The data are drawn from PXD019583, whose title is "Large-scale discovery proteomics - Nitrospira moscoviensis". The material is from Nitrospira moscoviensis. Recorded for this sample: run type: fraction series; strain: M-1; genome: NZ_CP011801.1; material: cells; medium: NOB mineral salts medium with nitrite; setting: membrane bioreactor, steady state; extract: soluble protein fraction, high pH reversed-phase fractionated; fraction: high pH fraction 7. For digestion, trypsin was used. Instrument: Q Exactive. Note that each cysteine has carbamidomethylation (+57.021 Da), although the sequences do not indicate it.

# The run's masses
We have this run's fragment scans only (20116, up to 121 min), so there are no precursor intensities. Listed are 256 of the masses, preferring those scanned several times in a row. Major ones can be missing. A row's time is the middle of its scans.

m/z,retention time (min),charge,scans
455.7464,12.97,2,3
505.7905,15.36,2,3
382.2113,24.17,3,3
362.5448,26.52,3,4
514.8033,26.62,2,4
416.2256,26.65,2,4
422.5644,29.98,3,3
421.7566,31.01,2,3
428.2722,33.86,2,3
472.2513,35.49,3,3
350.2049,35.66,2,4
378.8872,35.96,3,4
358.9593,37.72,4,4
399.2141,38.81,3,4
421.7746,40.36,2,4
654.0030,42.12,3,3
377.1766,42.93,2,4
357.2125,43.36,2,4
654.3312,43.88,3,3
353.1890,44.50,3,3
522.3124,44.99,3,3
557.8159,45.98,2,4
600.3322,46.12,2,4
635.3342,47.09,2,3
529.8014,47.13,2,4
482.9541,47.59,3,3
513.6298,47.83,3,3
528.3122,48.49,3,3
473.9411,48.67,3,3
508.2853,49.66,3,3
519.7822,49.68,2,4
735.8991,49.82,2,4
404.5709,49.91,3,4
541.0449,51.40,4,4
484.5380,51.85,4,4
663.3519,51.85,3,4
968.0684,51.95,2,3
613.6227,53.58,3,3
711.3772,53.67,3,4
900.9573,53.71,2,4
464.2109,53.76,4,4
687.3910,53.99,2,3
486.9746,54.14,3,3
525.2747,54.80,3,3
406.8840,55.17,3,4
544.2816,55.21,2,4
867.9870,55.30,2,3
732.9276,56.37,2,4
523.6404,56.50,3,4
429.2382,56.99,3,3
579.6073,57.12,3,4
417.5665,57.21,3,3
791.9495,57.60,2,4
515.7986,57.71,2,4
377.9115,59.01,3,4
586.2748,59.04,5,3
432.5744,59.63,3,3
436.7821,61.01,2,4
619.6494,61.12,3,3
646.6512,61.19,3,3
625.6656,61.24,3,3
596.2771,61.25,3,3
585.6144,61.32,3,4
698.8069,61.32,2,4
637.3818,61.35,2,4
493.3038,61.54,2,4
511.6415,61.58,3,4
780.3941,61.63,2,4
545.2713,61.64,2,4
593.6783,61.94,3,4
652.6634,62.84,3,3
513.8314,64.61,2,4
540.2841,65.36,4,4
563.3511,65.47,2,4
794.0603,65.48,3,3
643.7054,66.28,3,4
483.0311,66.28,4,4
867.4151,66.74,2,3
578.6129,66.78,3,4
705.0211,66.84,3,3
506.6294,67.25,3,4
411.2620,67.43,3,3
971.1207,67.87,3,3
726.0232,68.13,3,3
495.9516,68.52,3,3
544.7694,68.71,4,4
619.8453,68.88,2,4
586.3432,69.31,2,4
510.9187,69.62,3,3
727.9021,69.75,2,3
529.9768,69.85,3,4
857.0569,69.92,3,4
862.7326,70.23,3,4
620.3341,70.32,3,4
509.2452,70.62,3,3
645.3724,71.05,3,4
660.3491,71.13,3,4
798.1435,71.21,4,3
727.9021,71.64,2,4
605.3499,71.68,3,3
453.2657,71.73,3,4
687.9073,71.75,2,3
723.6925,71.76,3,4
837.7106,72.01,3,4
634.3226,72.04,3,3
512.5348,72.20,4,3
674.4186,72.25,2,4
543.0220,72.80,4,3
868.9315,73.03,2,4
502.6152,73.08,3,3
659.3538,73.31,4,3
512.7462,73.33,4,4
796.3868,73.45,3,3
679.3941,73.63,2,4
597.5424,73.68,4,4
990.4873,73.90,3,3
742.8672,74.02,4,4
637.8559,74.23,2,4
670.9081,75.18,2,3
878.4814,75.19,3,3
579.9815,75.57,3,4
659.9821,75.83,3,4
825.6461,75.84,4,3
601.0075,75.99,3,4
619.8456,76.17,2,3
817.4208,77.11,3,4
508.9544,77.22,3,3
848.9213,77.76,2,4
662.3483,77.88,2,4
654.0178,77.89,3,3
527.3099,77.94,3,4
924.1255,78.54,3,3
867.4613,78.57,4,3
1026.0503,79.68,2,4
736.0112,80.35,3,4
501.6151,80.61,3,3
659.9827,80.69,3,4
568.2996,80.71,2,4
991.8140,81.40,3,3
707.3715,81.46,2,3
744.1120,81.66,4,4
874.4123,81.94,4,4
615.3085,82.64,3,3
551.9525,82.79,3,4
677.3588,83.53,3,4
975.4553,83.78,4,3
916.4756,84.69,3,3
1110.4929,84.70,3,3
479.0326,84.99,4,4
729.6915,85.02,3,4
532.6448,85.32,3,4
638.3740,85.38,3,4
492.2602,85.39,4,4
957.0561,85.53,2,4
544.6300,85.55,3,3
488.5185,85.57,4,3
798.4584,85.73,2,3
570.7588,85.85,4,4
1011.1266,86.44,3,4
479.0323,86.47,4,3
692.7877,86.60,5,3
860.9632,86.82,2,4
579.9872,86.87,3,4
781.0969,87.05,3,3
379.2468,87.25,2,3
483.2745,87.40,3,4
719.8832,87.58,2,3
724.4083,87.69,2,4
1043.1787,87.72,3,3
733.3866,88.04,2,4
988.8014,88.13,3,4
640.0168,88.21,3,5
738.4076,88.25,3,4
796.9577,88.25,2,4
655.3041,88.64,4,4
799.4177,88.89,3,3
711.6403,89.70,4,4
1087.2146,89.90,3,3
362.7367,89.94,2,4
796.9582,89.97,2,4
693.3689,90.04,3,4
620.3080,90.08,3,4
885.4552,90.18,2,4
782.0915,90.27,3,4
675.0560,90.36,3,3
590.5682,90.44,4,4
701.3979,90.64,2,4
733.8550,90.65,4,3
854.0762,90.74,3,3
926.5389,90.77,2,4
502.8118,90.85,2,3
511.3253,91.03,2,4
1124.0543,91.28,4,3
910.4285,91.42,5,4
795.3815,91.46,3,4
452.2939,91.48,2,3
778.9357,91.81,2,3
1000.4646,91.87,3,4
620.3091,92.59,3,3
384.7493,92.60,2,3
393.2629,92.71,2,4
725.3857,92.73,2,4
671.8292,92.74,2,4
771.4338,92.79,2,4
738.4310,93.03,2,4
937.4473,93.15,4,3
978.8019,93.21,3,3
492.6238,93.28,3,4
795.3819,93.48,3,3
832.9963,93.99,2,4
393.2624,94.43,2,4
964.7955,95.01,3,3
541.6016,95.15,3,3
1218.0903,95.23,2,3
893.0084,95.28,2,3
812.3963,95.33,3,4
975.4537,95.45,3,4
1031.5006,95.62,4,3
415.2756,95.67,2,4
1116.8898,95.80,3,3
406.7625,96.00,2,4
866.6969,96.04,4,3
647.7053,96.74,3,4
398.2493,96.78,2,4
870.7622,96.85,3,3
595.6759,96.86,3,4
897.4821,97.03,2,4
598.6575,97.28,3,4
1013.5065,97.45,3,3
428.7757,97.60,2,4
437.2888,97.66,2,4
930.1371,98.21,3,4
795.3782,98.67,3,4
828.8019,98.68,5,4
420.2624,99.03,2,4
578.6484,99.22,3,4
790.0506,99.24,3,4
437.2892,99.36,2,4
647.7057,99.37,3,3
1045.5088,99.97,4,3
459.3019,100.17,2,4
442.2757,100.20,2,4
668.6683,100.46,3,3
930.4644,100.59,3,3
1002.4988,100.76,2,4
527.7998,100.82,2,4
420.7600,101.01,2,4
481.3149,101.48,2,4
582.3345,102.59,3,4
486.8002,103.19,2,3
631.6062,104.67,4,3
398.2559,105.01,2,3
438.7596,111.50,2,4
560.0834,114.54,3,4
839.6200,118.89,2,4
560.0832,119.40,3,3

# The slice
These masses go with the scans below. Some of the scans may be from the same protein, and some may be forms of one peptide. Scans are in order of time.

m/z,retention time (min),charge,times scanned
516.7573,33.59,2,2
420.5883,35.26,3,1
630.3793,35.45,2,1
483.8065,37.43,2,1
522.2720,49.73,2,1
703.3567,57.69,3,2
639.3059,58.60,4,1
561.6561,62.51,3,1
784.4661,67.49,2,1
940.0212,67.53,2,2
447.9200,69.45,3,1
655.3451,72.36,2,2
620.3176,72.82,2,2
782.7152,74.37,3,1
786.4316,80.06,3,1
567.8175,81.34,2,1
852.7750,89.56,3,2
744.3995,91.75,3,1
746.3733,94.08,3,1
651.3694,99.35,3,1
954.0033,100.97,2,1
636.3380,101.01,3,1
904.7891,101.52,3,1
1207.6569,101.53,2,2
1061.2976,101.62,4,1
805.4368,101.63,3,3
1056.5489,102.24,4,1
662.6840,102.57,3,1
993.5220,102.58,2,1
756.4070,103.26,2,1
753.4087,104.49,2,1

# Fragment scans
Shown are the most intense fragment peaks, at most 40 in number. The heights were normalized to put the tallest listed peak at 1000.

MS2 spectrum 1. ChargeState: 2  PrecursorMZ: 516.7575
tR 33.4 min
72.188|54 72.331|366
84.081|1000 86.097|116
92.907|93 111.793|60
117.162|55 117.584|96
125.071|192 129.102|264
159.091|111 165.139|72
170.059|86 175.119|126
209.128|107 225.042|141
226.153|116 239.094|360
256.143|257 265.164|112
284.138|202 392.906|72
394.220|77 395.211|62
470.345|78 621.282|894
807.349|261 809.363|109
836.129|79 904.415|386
Matched peaks: imm K-NH3 (84.08); imm W (159.09); y1 (175.12); b2-NH3 (209.13); b2 (226.15); b3-H2O (394.22); b3-NH3 (395.21); y5 (621.28); y6 (807.35); y7 (904.42)
Rank 1: KPWPSMMR, very high

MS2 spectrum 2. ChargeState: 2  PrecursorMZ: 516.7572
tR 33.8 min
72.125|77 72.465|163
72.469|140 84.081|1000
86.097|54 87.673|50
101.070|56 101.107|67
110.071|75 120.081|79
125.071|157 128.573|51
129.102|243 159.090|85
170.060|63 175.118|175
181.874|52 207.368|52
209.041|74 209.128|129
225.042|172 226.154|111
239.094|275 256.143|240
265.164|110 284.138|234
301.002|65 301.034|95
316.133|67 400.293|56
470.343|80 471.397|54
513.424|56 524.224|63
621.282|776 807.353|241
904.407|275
Same precursor as scan 1 and at about the same time. Shared peaks include scan 1's b2, y1, y5, y6 and y7.
Matched peaks: imm K-NH3 (84.08); a1 (101.11); imm W (159.09); y1 (175.12); b2-NH3 (209.13); b2 (226.15); int. PSM (316.13); y4 (524.22); y5 (621.28); y6 (807.35); y7 (904.41)
Rank 1: KPWPSMMR, very high

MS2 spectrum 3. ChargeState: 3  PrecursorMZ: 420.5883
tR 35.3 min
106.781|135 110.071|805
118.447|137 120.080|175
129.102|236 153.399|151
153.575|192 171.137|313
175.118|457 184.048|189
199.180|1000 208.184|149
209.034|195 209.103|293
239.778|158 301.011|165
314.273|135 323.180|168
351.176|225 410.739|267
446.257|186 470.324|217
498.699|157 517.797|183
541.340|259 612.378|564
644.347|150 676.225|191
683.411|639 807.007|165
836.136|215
Matched peaks: imm H (110.07); y1 (175.12); a2 (199.18); int. AH (209.10); int. AAAH (351.18); y8(2+) (410.74); y9(2+) (446.26); y5 (541.34); y6 (612.38); y7 (683.41)
Rank 1: LIAAAHAAGIPVR, very high

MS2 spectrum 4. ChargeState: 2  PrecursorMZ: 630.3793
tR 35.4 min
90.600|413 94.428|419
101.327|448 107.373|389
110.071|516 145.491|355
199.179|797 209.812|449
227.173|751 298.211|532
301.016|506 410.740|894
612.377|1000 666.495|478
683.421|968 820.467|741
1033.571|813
The same neutral mass as scan 3, at another charge and at about the same time. The peaks in common include that scan's y6, y7 and y8(2+).
Matched peaks: imm H (110.07); a2 (199.18); b2 (227.17); b3 (298.21); y8(2+) (410.74); y6 (612.38); y7 (683.42); y8 (820.47); y11 (1033.57)
Rank 1: LIAAAHAAGIPVR, high

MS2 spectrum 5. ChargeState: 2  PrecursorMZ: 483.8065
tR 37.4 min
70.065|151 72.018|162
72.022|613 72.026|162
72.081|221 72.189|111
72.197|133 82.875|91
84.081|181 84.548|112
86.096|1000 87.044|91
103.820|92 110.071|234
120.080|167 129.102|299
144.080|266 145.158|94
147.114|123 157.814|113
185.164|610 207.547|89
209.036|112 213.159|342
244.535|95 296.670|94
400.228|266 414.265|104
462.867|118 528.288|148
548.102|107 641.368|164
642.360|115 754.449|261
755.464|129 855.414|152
Matched peaks: imm P (70.07); imm V (72.08); imm L/I (86.10); a2 (185.16); b2 (213.16); y4 (400.23); y5 (528.29); y6 (641.37); y7 (754.45)
Rank 1: IVILQPGAR, very high

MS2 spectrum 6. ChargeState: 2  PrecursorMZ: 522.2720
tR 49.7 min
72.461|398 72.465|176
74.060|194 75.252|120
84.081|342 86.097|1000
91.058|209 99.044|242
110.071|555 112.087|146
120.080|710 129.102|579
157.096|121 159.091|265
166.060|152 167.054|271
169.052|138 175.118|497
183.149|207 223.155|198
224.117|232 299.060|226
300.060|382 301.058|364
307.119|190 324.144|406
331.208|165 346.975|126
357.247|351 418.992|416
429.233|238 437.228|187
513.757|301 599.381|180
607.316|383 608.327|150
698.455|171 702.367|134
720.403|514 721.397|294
Matched peaks: imm L/I (86.10); imm H (110.07); imm R-NH3 (112.09); imm F (120.08); int. GV-CO (129.10); int. GV (157.10); imm W (159.09); y1 (175.12); b2 (324.14); y3 (331.21); y7(2+) (429.23); b3 (437.23); prec-NH3(2+) (513.76); y5 (607.32); y6 (720.40)
Rank 1: WHIFEGVR, very high

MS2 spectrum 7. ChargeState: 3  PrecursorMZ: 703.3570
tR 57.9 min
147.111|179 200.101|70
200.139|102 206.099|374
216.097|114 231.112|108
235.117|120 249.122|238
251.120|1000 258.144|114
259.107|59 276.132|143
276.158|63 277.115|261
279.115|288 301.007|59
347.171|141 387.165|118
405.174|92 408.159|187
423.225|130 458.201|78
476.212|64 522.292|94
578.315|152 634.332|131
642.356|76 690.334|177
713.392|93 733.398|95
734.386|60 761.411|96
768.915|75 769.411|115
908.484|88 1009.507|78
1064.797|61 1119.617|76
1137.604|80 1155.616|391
Matched peaks: y1 (147.11); int. QA (200.10); int. AK (200.14); a2 (251.12); y2-H2O (258.14); int. FQ (276.13); y2 (276.16); b2 (279.12); int. FQA (347.17); int. EFQ-H2O (387.17); int. EFQ (405.17); b3 (408.16); y3 (423.23); int. EFQA (476.21); y4 (522.29); y10(2+) (578.32); int. PGTHQI (634.33); y11(2+) (642.36); y13(2+) (713.39); y14-NH3(2+) (768.92); y14-NH3(2+) M+1 (769.41); y10-H2O (1137.60); y10 (1155.62)
Rank 1: MFEFQAAKPGTHQIVFEK, very high

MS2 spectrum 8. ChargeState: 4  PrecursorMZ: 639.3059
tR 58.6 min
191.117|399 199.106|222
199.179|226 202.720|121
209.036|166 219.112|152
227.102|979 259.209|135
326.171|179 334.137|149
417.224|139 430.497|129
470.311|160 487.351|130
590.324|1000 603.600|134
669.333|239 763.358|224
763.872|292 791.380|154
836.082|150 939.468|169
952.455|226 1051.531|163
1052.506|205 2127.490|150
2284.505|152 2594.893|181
Matched peaks: a2 (191.12); b2 (219.11); b3 (334.14); y10(2+) (590.32); y13(2+) (763.36)
Rank 1: FADALCTHLACDPQRPMAQVPR, low

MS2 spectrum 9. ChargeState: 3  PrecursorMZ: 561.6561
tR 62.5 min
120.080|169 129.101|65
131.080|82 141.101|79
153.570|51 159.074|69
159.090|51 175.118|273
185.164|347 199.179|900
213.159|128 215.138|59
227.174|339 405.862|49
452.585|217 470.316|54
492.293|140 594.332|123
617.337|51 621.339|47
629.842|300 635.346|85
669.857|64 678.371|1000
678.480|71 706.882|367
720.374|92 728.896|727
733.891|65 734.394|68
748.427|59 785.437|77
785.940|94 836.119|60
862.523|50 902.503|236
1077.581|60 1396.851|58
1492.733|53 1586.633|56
Matched peaks: imm F (120.08); y1 (175.12); a2 (199.18); int. IT (215.14); b2 (227.17); y12(3+) (452.59); y4 (492.29); y10(2+) (594.33); y5 (621.34); y11(2+) (629.84); y12-NH3(2+) (669.86); y12(2+) (678.37); y13-NH3(2+) (720.37); y13(2+) (728.90); y14(2+) (785.44); y14(2+) M+1 (785.94); y8 (902.50)
Rank 1: IITPAERPALEAFVR, very high

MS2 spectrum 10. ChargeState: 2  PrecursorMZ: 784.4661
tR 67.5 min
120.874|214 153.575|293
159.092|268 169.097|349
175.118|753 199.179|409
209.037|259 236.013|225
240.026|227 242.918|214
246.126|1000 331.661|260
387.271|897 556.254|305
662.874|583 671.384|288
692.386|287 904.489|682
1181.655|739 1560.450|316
Matched peaks: int. PA (169.10); y1 (175.12); a2 (199.18); y3 (387.27); y12-NH3(2+) (662.87); y12(2+) (671.38); y8 (904.49); b11 (1181.66)
Rank 1: LLPALRPAYADVLR, high

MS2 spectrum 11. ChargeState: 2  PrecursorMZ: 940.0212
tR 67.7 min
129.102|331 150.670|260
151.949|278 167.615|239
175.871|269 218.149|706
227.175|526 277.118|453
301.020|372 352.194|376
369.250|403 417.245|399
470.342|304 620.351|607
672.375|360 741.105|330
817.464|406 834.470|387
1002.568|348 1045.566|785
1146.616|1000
Matched peaks: y1-H2O (129.10); y2 (218.15); b2 (227.18); int. FE (277.12); b4 (369.25); y4 (417.25); b6 (620.35); b8-NH3 (817.46); b10 (1002.57); y10 (1045.57); y11 (1146.62)
Rank 1: LLAANHLTPAIFEAAQAK, high

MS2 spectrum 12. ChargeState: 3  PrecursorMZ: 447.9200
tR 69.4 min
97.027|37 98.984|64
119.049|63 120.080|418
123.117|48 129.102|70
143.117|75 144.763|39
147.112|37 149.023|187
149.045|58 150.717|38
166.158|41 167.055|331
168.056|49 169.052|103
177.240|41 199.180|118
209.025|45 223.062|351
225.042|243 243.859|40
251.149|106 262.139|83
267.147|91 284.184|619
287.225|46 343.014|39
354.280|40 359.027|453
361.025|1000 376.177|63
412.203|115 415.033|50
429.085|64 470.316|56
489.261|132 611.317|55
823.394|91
Matched peaks: imm F (120.08); y1-H2O (129.10); y1 (147.11); b2 (251.15); y2 (262.14); y3 (376.18); y4 (489.26)
Rank 1: LHLTFAGILNDK, high

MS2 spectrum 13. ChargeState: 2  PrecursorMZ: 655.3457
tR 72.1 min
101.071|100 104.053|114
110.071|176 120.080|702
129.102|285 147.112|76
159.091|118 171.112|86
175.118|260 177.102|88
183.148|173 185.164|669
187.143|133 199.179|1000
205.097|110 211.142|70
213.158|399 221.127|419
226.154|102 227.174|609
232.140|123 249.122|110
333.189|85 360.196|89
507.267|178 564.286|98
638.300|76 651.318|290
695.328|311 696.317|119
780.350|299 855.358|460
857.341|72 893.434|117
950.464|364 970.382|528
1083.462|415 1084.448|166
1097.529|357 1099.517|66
Matched peaks: imm Q (101.07); imm F (120.08); y1 (175.12); a2 (185.16); b2 (213.16); y4 (564.29); y5 (651.32); y6 (780.35); y7 (893.43); y8 (950.46); y9 (1097.53)
Rank 1: IVFGLESFNQR, very high
Further peaks fit a co-eluting peptide: LLLDCGMFQGR/2 at m/z 655.32, with b2 (227.17); y2 (232.14); y3 (360.20); y4 (507.27); y5 (638.30); y6 (695.33); y7 (855.36); y8 (970.38); y9 (1083.46)

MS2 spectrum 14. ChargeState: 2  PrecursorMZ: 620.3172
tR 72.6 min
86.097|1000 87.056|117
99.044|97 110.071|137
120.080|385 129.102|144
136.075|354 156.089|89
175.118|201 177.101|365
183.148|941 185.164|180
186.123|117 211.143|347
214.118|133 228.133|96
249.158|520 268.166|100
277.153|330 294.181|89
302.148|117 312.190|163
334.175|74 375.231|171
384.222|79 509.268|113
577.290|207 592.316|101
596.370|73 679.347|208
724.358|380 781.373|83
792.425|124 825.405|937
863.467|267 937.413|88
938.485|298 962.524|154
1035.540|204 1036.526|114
Matched peaks: imm L/I (86.10); imm F (120.08); y1 (175.12); a2 (177.10); int. PL-CO (183.15); int. PL (211.14); int. PLT-H2O (294.18); b3 (302.15); int. PLT (312.19); y3 (375.23); y9-H2O(2+) (509.27); y5 (577.29); y6 (724.36); y7 (825.41); y8 (938.49); y9 (1035.54)
Rank 1: GFPLTFSDVTR, very high
Further peaks fit a co-eluting peptide: IYVAISAAGAFR/2 at m/z 619.85, with b2 (277.15); y6 (592.32); y7 (679.35); y8 (792.43); y9 (863.47)

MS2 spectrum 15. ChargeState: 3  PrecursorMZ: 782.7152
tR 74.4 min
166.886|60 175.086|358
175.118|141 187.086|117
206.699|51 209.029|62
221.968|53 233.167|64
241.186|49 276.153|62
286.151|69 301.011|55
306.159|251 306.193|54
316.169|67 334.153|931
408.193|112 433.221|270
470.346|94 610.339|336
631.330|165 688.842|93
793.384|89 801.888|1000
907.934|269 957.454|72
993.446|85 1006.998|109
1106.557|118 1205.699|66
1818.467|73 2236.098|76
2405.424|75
Matched peaks: y1 (175.12); int. WV (286.15); a2 (306.16); b2 (334.15); b3 (433.22); y5 (610.34); y10(2+) (631.33); y11(2+) (688.84); y13(2+) (801.89); y15(2+) (907.93); y16(2+) (957.45); y17(2+) (1007.00)
Rank 1: FWVVPDPEDRPWPDQAHVR, high

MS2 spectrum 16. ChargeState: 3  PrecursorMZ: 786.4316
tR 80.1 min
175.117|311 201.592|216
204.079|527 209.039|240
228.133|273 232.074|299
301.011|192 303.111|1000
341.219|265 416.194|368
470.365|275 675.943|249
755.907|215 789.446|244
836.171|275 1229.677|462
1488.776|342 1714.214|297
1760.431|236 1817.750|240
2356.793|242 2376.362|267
Matched peaks: a2 (204.08); int. LN (228.13); b2 (232.07); b3 (303.11); int. LLN (341.22); b4 (416.19); y7 (789.45); y12 (1229.68)
Rank 1: CAALLNLLGTTGGINVQGETVKK, high

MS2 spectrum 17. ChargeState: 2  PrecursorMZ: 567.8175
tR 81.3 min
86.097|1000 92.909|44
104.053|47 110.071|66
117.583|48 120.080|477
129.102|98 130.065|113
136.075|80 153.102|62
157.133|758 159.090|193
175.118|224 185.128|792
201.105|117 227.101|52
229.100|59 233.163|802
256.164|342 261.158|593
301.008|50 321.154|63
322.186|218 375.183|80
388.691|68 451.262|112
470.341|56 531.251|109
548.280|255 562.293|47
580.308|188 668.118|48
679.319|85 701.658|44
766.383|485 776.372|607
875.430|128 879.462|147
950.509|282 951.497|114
Matched peaks: imm L/I (86.10); imm Y (136.08); a2 (157.13); imm W (159.09); y1 (175.12); b2 (185.13); b3 (256.16); y2-NH3 (321.15); y5-NH3(2+) (375.18); y3 (451.26); y4-H2O (562.29); y4 (580.31); y5 (766.38); y6 (879.46); y7 (950.51)
Rank 1: ALALWELYR, very high

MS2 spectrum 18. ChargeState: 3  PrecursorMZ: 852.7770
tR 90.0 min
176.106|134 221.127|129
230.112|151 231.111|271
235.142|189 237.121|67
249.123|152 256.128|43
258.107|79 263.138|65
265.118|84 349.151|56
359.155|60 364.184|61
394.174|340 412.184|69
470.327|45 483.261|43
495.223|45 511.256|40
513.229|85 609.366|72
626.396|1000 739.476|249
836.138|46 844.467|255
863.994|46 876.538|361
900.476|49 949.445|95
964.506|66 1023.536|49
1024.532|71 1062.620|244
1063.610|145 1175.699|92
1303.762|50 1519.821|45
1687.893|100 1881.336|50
Matched peaks: a2 (221.13); int. TQ (230.11); b2-H2O (231.11); int. YV-CO (235.14); int. TY-CO (237.12); b2 (249.12); int. PAS (256.13); int. QE (258.11); int. YV (263.14); int. TY (265.12); int. TQE (359.16); int. TYV (364.18); b3-H2O (394.17); b3 (412.18); a4 (483.26); b4 (511.26); int. PASEQ (513.23); y5-NH3 (609.37); y5 (626.40); y6 (739.48); y14(2+) (844.47); y7 (876.54); y15-NH3(2+) (900.48); b8-NH3 (949.45); y16-NH3(2+) (964.51); y17(2+) (1023.54); y8 (1062.62); y9 (1175.70); y10 (1303.76); y12 (1519.82)
Rank 1: FTYVTQEPASEQLWHIPIQIR, very high

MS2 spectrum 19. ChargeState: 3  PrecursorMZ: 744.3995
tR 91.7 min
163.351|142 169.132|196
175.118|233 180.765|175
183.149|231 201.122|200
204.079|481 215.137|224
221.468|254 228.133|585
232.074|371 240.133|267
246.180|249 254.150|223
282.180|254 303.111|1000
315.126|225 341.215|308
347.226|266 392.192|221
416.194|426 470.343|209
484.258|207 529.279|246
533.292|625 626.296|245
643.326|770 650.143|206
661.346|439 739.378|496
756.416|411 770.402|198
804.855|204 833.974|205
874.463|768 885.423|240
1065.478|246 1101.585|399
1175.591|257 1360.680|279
Matched peaks: int. TV (201.12); a2 (204.08); int. LN (228.13); b2 (232.07); y2 (246.18); b3 (303.11); int. QGE (315.13); int. LLN (341.22); y3 (347.23); b4 (416.19); b5 (529.28); y5 (533.29); b6-NH3 (626.30); b6 (643.33); y6 (661.35); b7-NH3 (739.38); b7 (756.42); y8 (874.46); y11 (1101.59); y14 (1360.68)
Rank 1: CAALLNLLGTTGGINVQGETVK selected as M+2, very high

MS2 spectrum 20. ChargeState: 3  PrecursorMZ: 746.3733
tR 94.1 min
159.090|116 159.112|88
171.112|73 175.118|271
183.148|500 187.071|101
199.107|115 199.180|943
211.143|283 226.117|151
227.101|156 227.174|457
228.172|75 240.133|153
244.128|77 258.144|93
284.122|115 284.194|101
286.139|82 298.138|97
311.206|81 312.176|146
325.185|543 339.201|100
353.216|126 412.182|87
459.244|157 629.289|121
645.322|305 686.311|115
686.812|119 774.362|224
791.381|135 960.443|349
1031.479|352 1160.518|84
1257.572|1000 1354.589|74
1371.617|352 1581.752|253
Matched peaks: imm W (159.09); int. LG (171.11); y1 (175.12); int. PI-CO (183.15); int. GE (187.07); int. EP-CO (199.11); a2 (199.18); int. PI (211.14); int. GSV-H2O (226.12); int. EP (227.10); b2 (227.17); int. LGS-H2O (240.13); int. GSV (244.13); int. LGS (258.14); int. GEP (284.12); b3 (284.19); int. VGE (286.14); int. PEA (298.14); y2 (312.18); int. PIN (325.19); b4-H2O (353.22); int. NPEA (412.18); y3 (459.24); y9(2+) (629.29); y4 (645.32); y10(2+) (686.31); y10(2+) M+1 (686.81); y5 (774.36); y12(2+) (791.38); y6 (960.44); y7 (1031.48); y8 (1160.52); y9 (1257.57); y10-NH3 (1354.59); y10 (1371.62); y12 (1581.75)
Rank 1: ILGSVGEPINPEAWEWFHR, very high

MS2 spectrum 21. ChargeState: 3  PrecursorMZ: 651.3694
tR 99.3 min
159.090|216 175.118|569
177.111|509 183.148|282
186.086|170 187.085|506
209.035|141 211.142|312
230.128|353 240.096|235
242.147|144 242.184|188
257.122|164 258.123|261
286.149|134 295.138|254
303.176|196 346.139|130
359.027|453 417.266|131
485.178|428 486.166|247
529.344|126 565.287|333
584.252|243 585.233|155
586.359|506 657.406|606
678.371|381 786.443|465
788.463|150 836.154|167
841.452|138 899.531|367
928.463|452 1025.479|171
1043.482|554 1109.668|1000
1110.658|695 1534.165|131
Matched peaks: y1 (175.12); int. PL-CO (183.15); b2 (186.09); int. PL (211.14); b3-NH3 (240.10); int. IQ (242.15); int. LK (242.18); b3 (257.12); y2-NH3 (286.15); y2 (303.18); int. MDV (346.14); b5-H2O (485.18); b5-NH3 (486.17); y4 (529.34); b6-H2O (584.25); b6-NH3 (585.23); y5 (586.36); y6 (657.41); y7 (786.44); y8 (899.53); y10 (1109.67)
Rank 1: QGAMDVLKPLLEAGLIQR, very high

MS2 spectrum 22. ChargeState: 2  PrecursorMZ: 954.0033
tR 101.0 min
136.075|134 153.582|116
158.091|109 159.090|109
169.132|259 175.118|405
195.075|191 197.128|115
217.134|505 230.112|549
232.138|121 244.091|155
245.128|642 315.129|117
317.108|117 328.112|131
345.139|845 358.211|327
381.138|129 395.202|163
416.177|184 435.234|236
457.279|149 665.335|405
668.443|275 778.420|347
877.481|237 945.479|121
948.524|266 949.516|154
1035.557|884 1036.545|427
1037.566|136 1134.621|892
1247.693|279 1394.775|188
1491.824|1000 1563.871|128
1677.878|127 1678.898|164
Matched peaks: imm Y (136.08); y1-NH3 (158.09); y1 (175.12); int. PF-CO (217.13); b2 (230.11); y2 (232.14); int. QD (244.09); int. PF (245.13); int. QDA (315.13); b3-NH3 (328.11); b3 (345.14); int. PFI (358.21); y3 (395.20); b4 (416.18); int. PFIV (457.28); y6 (665.34); y7 (778.42); y8 (877.48); prec-NH3(2+) (945.48); y9 (948.52); y10 (1035.56); y11 (1134.62); y12 (1247.69); y13 (1394.78); y14 (1491.82); y16 (1677.88)
Rank 1: TQDAPFIVSAVLGNVYGR, very high

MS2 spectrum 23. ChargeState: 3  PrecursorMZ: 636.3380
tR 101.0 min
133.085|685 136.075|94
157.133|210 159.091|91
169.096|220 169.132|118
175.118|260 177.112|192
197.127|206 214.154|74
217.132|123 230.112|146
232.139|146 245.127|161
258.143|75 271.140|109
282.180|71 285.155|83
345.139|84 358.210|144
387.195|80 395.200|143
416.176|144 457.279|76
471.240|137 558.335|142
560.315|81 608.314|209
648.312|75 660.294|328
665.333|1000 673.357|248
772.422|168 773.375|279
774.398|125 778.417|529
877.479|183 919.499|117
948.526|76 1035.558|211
Same neutral mass as scan 22, at another charge and at about the same time. Recurring here: scan 22's y1, y2, y3, y6, y7, y8, y9 and y10.
Matched peaks: imm Y (136.08); int. AP (169.10); y1 (175.12); int. PF-CO (217.13); b2 (230.11); y2 (232.14); int. PF (245.13); int. VSA (258.14); int. GNV (271.14); int. LGN (285.16); b3 (345.14); int. PFI (358.21); y3 (395.20); b4 (416.18); int. PFIV (457.28); y5 (608.31); y6-NH3 (648.31); b6 (660.29); y6 (665.33); b7 (773.38); y7 (778.42); y8 (877.48); y9 (948.53); y10 (1035.56)
Rank 1: TQDAPFIVSAVLGNVYGR, very high

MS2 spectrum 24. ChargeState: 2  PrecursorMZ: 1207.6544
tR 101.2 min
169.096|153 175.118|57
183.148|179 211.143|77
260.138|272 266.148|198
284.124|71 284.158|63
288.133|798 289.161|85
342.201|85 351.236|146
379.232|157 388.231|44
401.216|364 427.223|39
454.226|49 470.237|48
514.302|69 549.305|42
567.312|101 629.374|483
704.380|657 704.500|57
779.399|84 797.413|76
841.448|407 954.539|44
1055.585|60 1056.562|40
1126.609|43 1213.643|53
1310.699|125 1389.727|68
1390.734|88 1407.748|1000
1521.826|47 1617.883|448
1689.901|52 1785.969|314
Matched peaks: int. PA (169.10); y1 (175.12); int. PI-CO (183.15); int. PI (211.14); a2 (260.14); int. PAP (266.15); int. DPA (284.12); b2 (288.13); y3 (289.16); int. LLD (342.20); int. PAPI (379.23); y4 (388.23); b3 (401.22); int. PDLQ (454.23); b4 (514.30); int. PPSATI (567.31); y6 (629.37); y14(2+) (704.38); b7-H2O (779.40); b7 (797.41); y8 (841.45); y9 (954.54); y10 (1055.59); y11 (1126.61); y12 (1213.64); y13 (1310.70); y14-H2O (1389.73); y14-NH3 (1390.73); y14 (1407.75); y16 (1617.88); y18 (1785.97)
Rank 1: TWLLDPAPIPPSATIPDLQVGGR, very high

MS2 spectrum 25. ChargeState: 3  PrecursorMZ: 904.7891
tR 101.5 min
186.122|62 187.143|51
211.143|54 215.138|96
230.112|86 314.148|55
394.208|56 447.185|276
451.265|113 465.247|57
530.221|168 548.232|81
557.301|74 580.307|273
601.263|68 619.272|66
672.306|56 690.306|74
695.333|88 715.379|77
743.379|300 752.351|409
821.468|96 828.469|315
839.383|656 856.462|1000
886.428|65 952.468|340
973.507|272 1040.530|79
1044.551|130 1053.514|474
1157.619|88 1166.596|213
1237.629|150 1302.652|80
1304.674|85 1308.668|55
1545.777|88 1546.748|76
Matched peaks: int. LT-CO (187.14); int. IP (211.14); int. LT (215.14); int. PSFD (447.19); y3 (451.27); int. PSFDT (548.23); b5 (557.30); y4 (580.31); int. PSFDTA (619.27); y5 (695.33); a6 (715.38); b6 (743.38); y6 (752.35); a7 (828.47); y7 (839.38); b7 (856.46); y8 (952.47); y9 (1053.51); y10 (1166.60); y11 (1237.63); b11 (1302.65); y12 (1308.67)
Rank 1: TRGELWIPSFDTAALTLSGDEYLR selected as M+1, very high

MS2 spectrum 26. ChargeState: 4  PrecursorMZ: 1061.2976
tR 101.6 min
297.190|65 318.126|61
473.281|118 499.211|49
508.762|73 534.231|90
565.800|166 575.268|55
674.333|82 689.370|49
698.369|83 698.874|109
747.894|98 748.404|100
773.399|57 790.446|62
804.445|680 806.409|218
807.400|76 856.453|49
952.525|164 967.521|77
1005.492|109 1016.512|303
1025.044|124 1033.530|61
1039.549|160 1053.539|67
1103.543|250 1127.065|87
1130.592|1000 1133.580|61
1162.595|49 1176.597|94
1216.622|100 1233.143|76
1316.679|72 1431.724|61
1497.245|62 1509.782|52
Matched peaks: int. PTQDG (499.21); y11-NH3(2+) (508.76); b4 (534.23); y12(2+) (565.80); b12-H2O(2+) (689.37); b12(2+) (698.37); b12(2+) M+1 (698.87); b13(2+) (747.89); b14(2+) (804.45); y8 (806.41); b17(2+) (967.52); y11-NH3 (1016.51); b18(2+) (1025.04); y11 (1033.53); b19(2+) (1053.54); b20(2+) (1127.07); y12 (1130.59); b21(2+) (1176.60); b22(2+) (1233.14); y14 (1316.68); y15 (1431.72); b27-NH3(2+) (1497.25)
Rank 1: FRDDLPAVIRPDVIPTQDGM[Oxidation]VITELDSVPGGIGLTAAMSR selected as M+3, high

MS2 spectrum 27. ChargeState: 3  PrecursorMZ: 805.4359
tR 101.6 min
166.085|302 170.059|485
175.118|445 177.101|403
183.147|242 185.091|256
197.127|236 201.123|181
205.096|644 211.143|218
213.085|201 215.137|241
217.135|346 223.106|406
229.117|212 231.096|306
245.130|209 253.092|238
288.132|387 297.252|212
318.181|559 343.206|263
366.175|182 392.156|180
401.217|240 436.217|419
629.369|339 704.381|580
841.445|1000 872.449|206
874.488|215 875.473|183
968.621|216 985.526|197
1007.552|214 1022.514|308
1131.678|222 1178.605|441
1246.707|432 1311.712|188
Same neutral mass as scan 24, at another charge and at about the same time. Recurring here: that scan's b2, b3, y1, y6, y8 and y14(2+).
Matched peaks: y1 (175.12); b2 (288.13); b3 (401.22); y6 (629.37); y14(2+) (704.38); y8 (841.45); b9 (1007.55)
Rank 1: TWLLDPAPIPPSATIPDLQVGGR, high

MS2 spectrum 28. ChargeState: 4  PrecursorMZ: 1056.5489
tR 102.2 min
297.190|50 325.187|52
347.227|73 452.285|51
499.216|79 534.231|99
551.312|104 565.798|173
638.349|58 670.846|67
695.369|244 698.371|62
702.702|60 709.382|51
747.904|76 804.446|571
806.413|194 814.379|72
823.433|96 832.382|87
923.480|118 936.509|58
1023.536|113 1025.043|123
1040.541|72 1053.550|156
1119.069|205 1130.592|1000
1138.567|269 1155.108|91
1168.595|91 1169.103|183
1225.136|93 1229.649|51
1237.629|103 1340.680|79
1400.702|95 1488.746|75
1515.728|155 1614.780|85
Matched peaks: int. PGGI (325.19); int. PTQDG (499.22); b4 (534.23); y12(2+) (565.80); b12(2+) (698.37); b19(3+) (702.70); b13(2+) (747.90); b14(2+) (804.45); y8 (806.41); b18(2+) (1025.04); b19(2+) (1053.55); b20(2+) (1119.07); y12 (1130.59); b21(2+) (1168.60); b21(2+) M+1 (1169.10); b22(2+) (1225.14); y13 (1229.65); b27-H2O(2+) (1488.75)
Rank 1: FRDDLPAVIRPDVIPTQDGMVITELDSVPGGIGLTAAMSR, high

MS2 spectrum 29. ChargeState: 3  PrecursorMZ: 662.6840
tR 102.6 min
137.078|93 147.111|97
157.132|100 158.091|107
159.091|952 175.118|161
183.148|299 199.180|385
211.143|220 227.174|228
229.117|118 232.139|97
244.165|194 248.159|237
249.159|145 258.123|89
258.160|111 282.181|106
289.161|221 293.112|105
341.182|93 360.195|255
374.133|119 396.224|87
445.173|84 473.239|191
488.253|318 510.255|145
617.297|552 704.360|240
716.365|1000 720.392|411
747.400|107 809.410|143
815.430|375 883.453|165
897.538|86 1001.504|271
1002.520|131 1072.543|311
Matched peaks: y1-NH3 (158.09); imm W (159.09); y1 (175.12); int. PL-CO (183.15); a2 (199.18); int. PL (211.14); b2 (227.17); int. VE (229.12); y2 (232.14); int. AW (258.12); int. PLA (282.18); y3 (289.16); int. YE (293.11); y4 (360.20); int. ANPL (396.22); y5 (488.25); y6 (617.30); b6 (704.36); y7 (716.37); y8 (815.43); y9 (1001.50); y10 (1072.54)
Rank 1: LLYEANPLAWVVEQAGGR, very high

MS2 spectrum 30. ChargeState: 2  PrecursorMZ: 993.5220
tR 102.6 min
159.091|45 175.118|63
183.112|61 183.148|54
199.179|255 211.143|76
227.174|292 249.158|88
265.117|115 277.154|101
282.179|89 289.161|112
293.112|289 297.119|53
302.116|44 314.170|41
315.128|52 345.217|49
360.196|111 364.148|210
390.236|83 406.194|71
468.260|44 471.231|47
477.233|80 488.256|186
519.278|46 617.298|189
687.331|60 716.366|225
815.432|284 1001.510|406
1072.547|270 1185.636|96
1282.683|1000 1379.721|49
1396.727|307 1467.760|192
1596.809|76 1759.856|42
The same neutral mass as scan 29, at another charge and at about the same time. Shared peaks include scan 29's y3, y4, y5, y6, y7, y8, y9 and y10.
Matched peaks: imm W (159.09); y1 (175.12); int. PL-CO (183.15); a2 (199.18); int. PL (211.14); b2 (227.17); int. LY-CO (249.16); int. YE-CO (265.12); int. LY (277.15); int. PLA (282.18); y3 (289.16); int. YE (293.11); int. EAN-H2O (297.12); int. EAN (315.13); y4 (360.20); int. YEA (364.15); b3 (390.24); int. LYE (406.19); int. PLAW (468.26); y5-NH3 (471.23); int. LYEA (477.23); y5 (488.26); b4 (519.28); y6 (617.30); b6-NH3 (687.33); y7 (716.37); y8 (815.43); y9 (1001.51); y10 (1072.55); y11 (1185.64); y12 (1282.68); y13 (1396.73); y14 (1467.76); y15 (1596.81); y16 (1759.86)
Rank 1: LLYEANPLAWVVEQAGGR, very high

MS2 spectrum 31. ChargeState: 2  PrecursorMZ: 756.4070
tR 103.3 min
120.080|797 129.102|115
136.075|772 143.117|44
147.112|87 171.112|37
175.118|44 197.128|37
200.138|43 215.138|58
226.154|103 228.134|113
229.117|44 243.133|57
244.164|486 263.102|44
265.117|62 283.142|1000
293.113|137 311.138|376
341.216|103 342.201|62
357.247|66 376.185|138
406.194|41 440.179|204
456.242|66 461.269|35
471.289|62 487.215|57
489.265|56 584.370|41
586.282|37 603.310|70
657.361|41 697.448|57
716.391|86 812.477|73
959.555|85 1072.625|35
Matched peaks: imm F (120.08); y1-H2O (129.10); imm Y (136.08); y1 (147.11); int. LN-CO (200.14); int. EL-CO (215.14); y2-H2O (226.15); int. LN (228.13); int. DL (229.12); int. EL (243.13); y2 (244.16); int. FD (263.10); int. YE-CO (265.12); a2 (283.14); int. YE (293.11); b2 (311.14); int. LLN (341.22); int. DLL (342.20); y3 (357.25); int. LFD (376.19); int. YEL (406.19); b3 (440.18); int. DLLN (456.24); y4 (471.29); int. LFDL (489.27); y5 (584.37); y6 (697.45); y7 (812.48); y8 (959.56); y9 (1072.63)
Rank 1: FYELFDLLNIPK, very high

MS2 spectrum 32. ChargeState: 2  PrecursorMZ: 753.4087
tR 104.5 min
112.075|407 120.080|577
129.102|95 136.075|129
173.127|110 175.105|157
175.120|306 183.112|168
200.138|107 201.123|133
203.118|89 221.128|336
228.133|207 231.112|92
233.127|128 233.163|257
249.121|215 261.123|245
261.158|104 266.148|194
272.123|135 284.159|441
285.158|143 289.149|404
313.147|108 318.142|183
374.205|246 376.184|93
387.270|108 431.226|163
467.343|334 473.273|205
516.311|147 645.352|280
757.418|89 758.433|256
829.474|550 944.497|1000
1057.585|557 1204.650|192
Matched peaks: imm F (120.08); a2 (173.13); y1 (175.12); b2-H2O (183.11); b2 (201.12); int. TF-CO (221.13); int. TF-H2O (231.11); int. FI-CO (233.16); int. TF (249.12); int. FI (261.16); b3-H2O (284.16); int. FID (376.18); y3 (387.27); b4-H2O (431.23); y4 (516.31); y5 (645.35); y6 (758.43); y7 (829.47); y8 (944.50); y9 (1057.59); y10 (1204.65)
Rank 1: LSTFIDAIEELVR, very high

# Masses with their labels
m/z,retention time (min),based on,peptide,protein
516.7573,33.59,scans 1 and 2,KPWPSMMR,acsA
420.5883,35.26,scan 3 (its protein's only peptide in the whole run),LIAAAHAAGIPVR,Putative Methyltransferase (A0A0K2GB64) (rests on one peptide)
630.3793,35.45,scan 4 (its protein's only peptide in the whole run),LIAAAHAAGIPVR,Putative Methyltransferase (A0A0K2GB64) (rests on one peptide)
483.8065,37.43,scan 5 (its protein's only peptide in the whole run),IVILQPGAR,lipopolysaccharide heptosyltransferase II (A0A0K2GG35) (rests on one peptide)
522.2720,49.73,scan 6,WHIFEGVR,"Putative Efflux transporter, membrane fusion protein (A0A0K2GIH5)"
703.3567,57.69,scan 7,MFEFQAAKPGTHQIVFEK,Proteinase inhibitor I42 chagasin domain-containing protein (A0A0K2GIU6)
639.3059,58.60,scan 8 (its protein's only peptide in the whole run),FADALCTHLACDPQRPMAQVPR (uncertain),"Putative Oxidoreductase with FAD/NAD(P)-binding domain (A0A0K2GJ98), if the peptide is right (rests on one peptide)"
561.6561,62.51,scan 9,IITPAERPALEAFVR,Aminopeptidase (A0A0K2G701)
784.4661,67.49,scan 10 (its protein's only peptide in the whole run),LLPALRPAYADVLR,Sigma subunit DNA-directed RNA polymerase (A0A0K2GBK0) (rests on one peptide)
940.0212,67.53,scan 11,LLAANHLTPAIFEAAQAK,Putative Peptidyl-prolyl cis-trans isomerase D (A0A0K2G8J9)
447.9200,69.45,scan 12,LHLTFAGILNDK,Aminopeptidase (A0A0K2G701)
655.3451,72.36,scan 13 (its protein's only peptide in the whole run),IVFGLESFNQR,Uncharacterized protein (A0A0K2GGQ1) (rests on one peptide)
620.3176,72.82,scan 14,GFPLTFSDVTR,fbp
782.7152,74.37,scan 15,FWVVPDPEDRPWPDQAHVR,"Putative Efflux transporter, membrane fusion protein (A0A0K2GIH5)"
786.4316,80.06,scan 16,CAALLNLLGTTGGINVQGETVKK,fbp
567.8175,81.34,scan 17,ALALWELYR,Fido domain-containing protein (A0A0K2GIP9)
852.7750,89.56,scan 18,FTYVTQEPASEQLWHIPIQIR,Aminopeptidase (A0A0K2G701)
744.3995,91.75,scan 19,CAALLNLLGTTGGINVQGETVK selected as M+2,fbp
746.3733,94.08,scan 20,ILGSVGEPINPEAWEWFHR,acsA
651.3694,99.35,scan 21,QGAMDVLKPLLEAGLIQR,Fido domain-containing protein (A0A0K2GIP9)
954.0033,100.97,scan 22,TQDAPFIVSAVLGNVYGR,Aminopeptidase (A0A0K2G701)
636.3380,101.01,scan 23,TQDAPFIVSAVLGNVYGR,Aminopeptidase (A0A0K2G701)
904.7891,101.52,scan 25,TRGELWIPSFDTAALTLSGDEYLR selected as M+1,Proteinase inhibitor I42 chagasin domain-containing protein (A0A0K2GIU6)
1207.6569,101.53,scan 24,TWLLDPAPIPPSATIPDLQVGGR,Glutathionylspermidine synthase pre-ATP-grasp-like domain-containing protein (A0A0K2GHR0)
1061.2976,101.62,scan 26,FRDDLPAVIRPDVIPTQDGM[Oxidation]VITELDSVPGGIGLTAAMSR selected as M+3,Glutathionylspermidine synthase pre-ATP-grasp-like domain-containing protein (A0A0K2GHR0)
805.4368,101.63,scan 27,TWLLDPAPIPPSATIPDLQVGGR,Glutathionylspermidine synthase pre-ATP-grasp-like domain-containing protein (A0A0K2GHR0)
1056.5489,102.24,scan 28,FRDDLPAVIRPDVIPTQDGMVITELDSVPGGIGLTAAMSR,Glutathionylspermidine synthase pre-ATP-grasp-like domain-containing protein (A0A0K2GHR0)
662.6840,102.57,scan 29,LLYEANPLAWVVEQAGGR,fbp
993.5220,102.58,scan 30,LLYEANPLAWVVEQAGGR,fbp
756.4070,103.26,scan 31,FYELFDLLNIPK,Glutathionylspermidine synthase pre-ATP-grasp-like domain-containing protein (A0A0K2GHR0)
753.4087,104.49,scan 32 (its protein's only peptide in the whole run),LSTFIDAIEELVR,Uncharacterized protein (A0A0K2G9D2) (rests on one peptide)

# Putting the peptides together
- Scans 1, 2 and 20: 2 peptides of Acetate--CoA ligase (acsA, A0A0K2GF43). These scans cover residues 382-400 and 466-473 of its 629 residues.
- Scans 6 and 15: 2 peptides of Putative Efflux transporter, membrane fusion protein (NITMOv2_4292, A0A0K2GIH5). These scans cover residues 104-111 and 409-427 of its 478 residues.
- Scans 7 and 25: 2 peptides of Proteinase inhibitor I42 chagasin domain-containing protein (NITMOv2_4487, A0A0K2GIU6). These scans cover residues 37-60 and 73-90 of its 114 residues.
- Scans 9, 12, 18, 22 and 23: 4 peptides of Aminopeptidase (NITMOv2_0271, A0A0K2G701). These scans cover residues 148-159, 523-543, 658-672 and 799-816 of its 901 residues.
- Scans 14, 16, 19, 29 and 30: 4 peptides of Fructose-1,6-bisphosphatase class 1 (fbp, A0A0K2GFZ5). These scans cover residues 2-12, 38-60 and 267-284 of its 325 residues.
- Scans 17 and 21: 2 peptides of Fido domain-containing protein (NITMOv2_4368, A0A0K2GIP9). These scans cover residues 194-202 and 305-322 of its 334 residues.
- Scans 24, 26, 27, 28 and 31: 3 peptides of Glutathionylspermidine synthase pre-ATP-grasp-like domain-containing protein (NITMOv2_4077, A0A0K2GHR0). These scans cover residues 119-158, 260-271 and 331-353 of its 491 residues.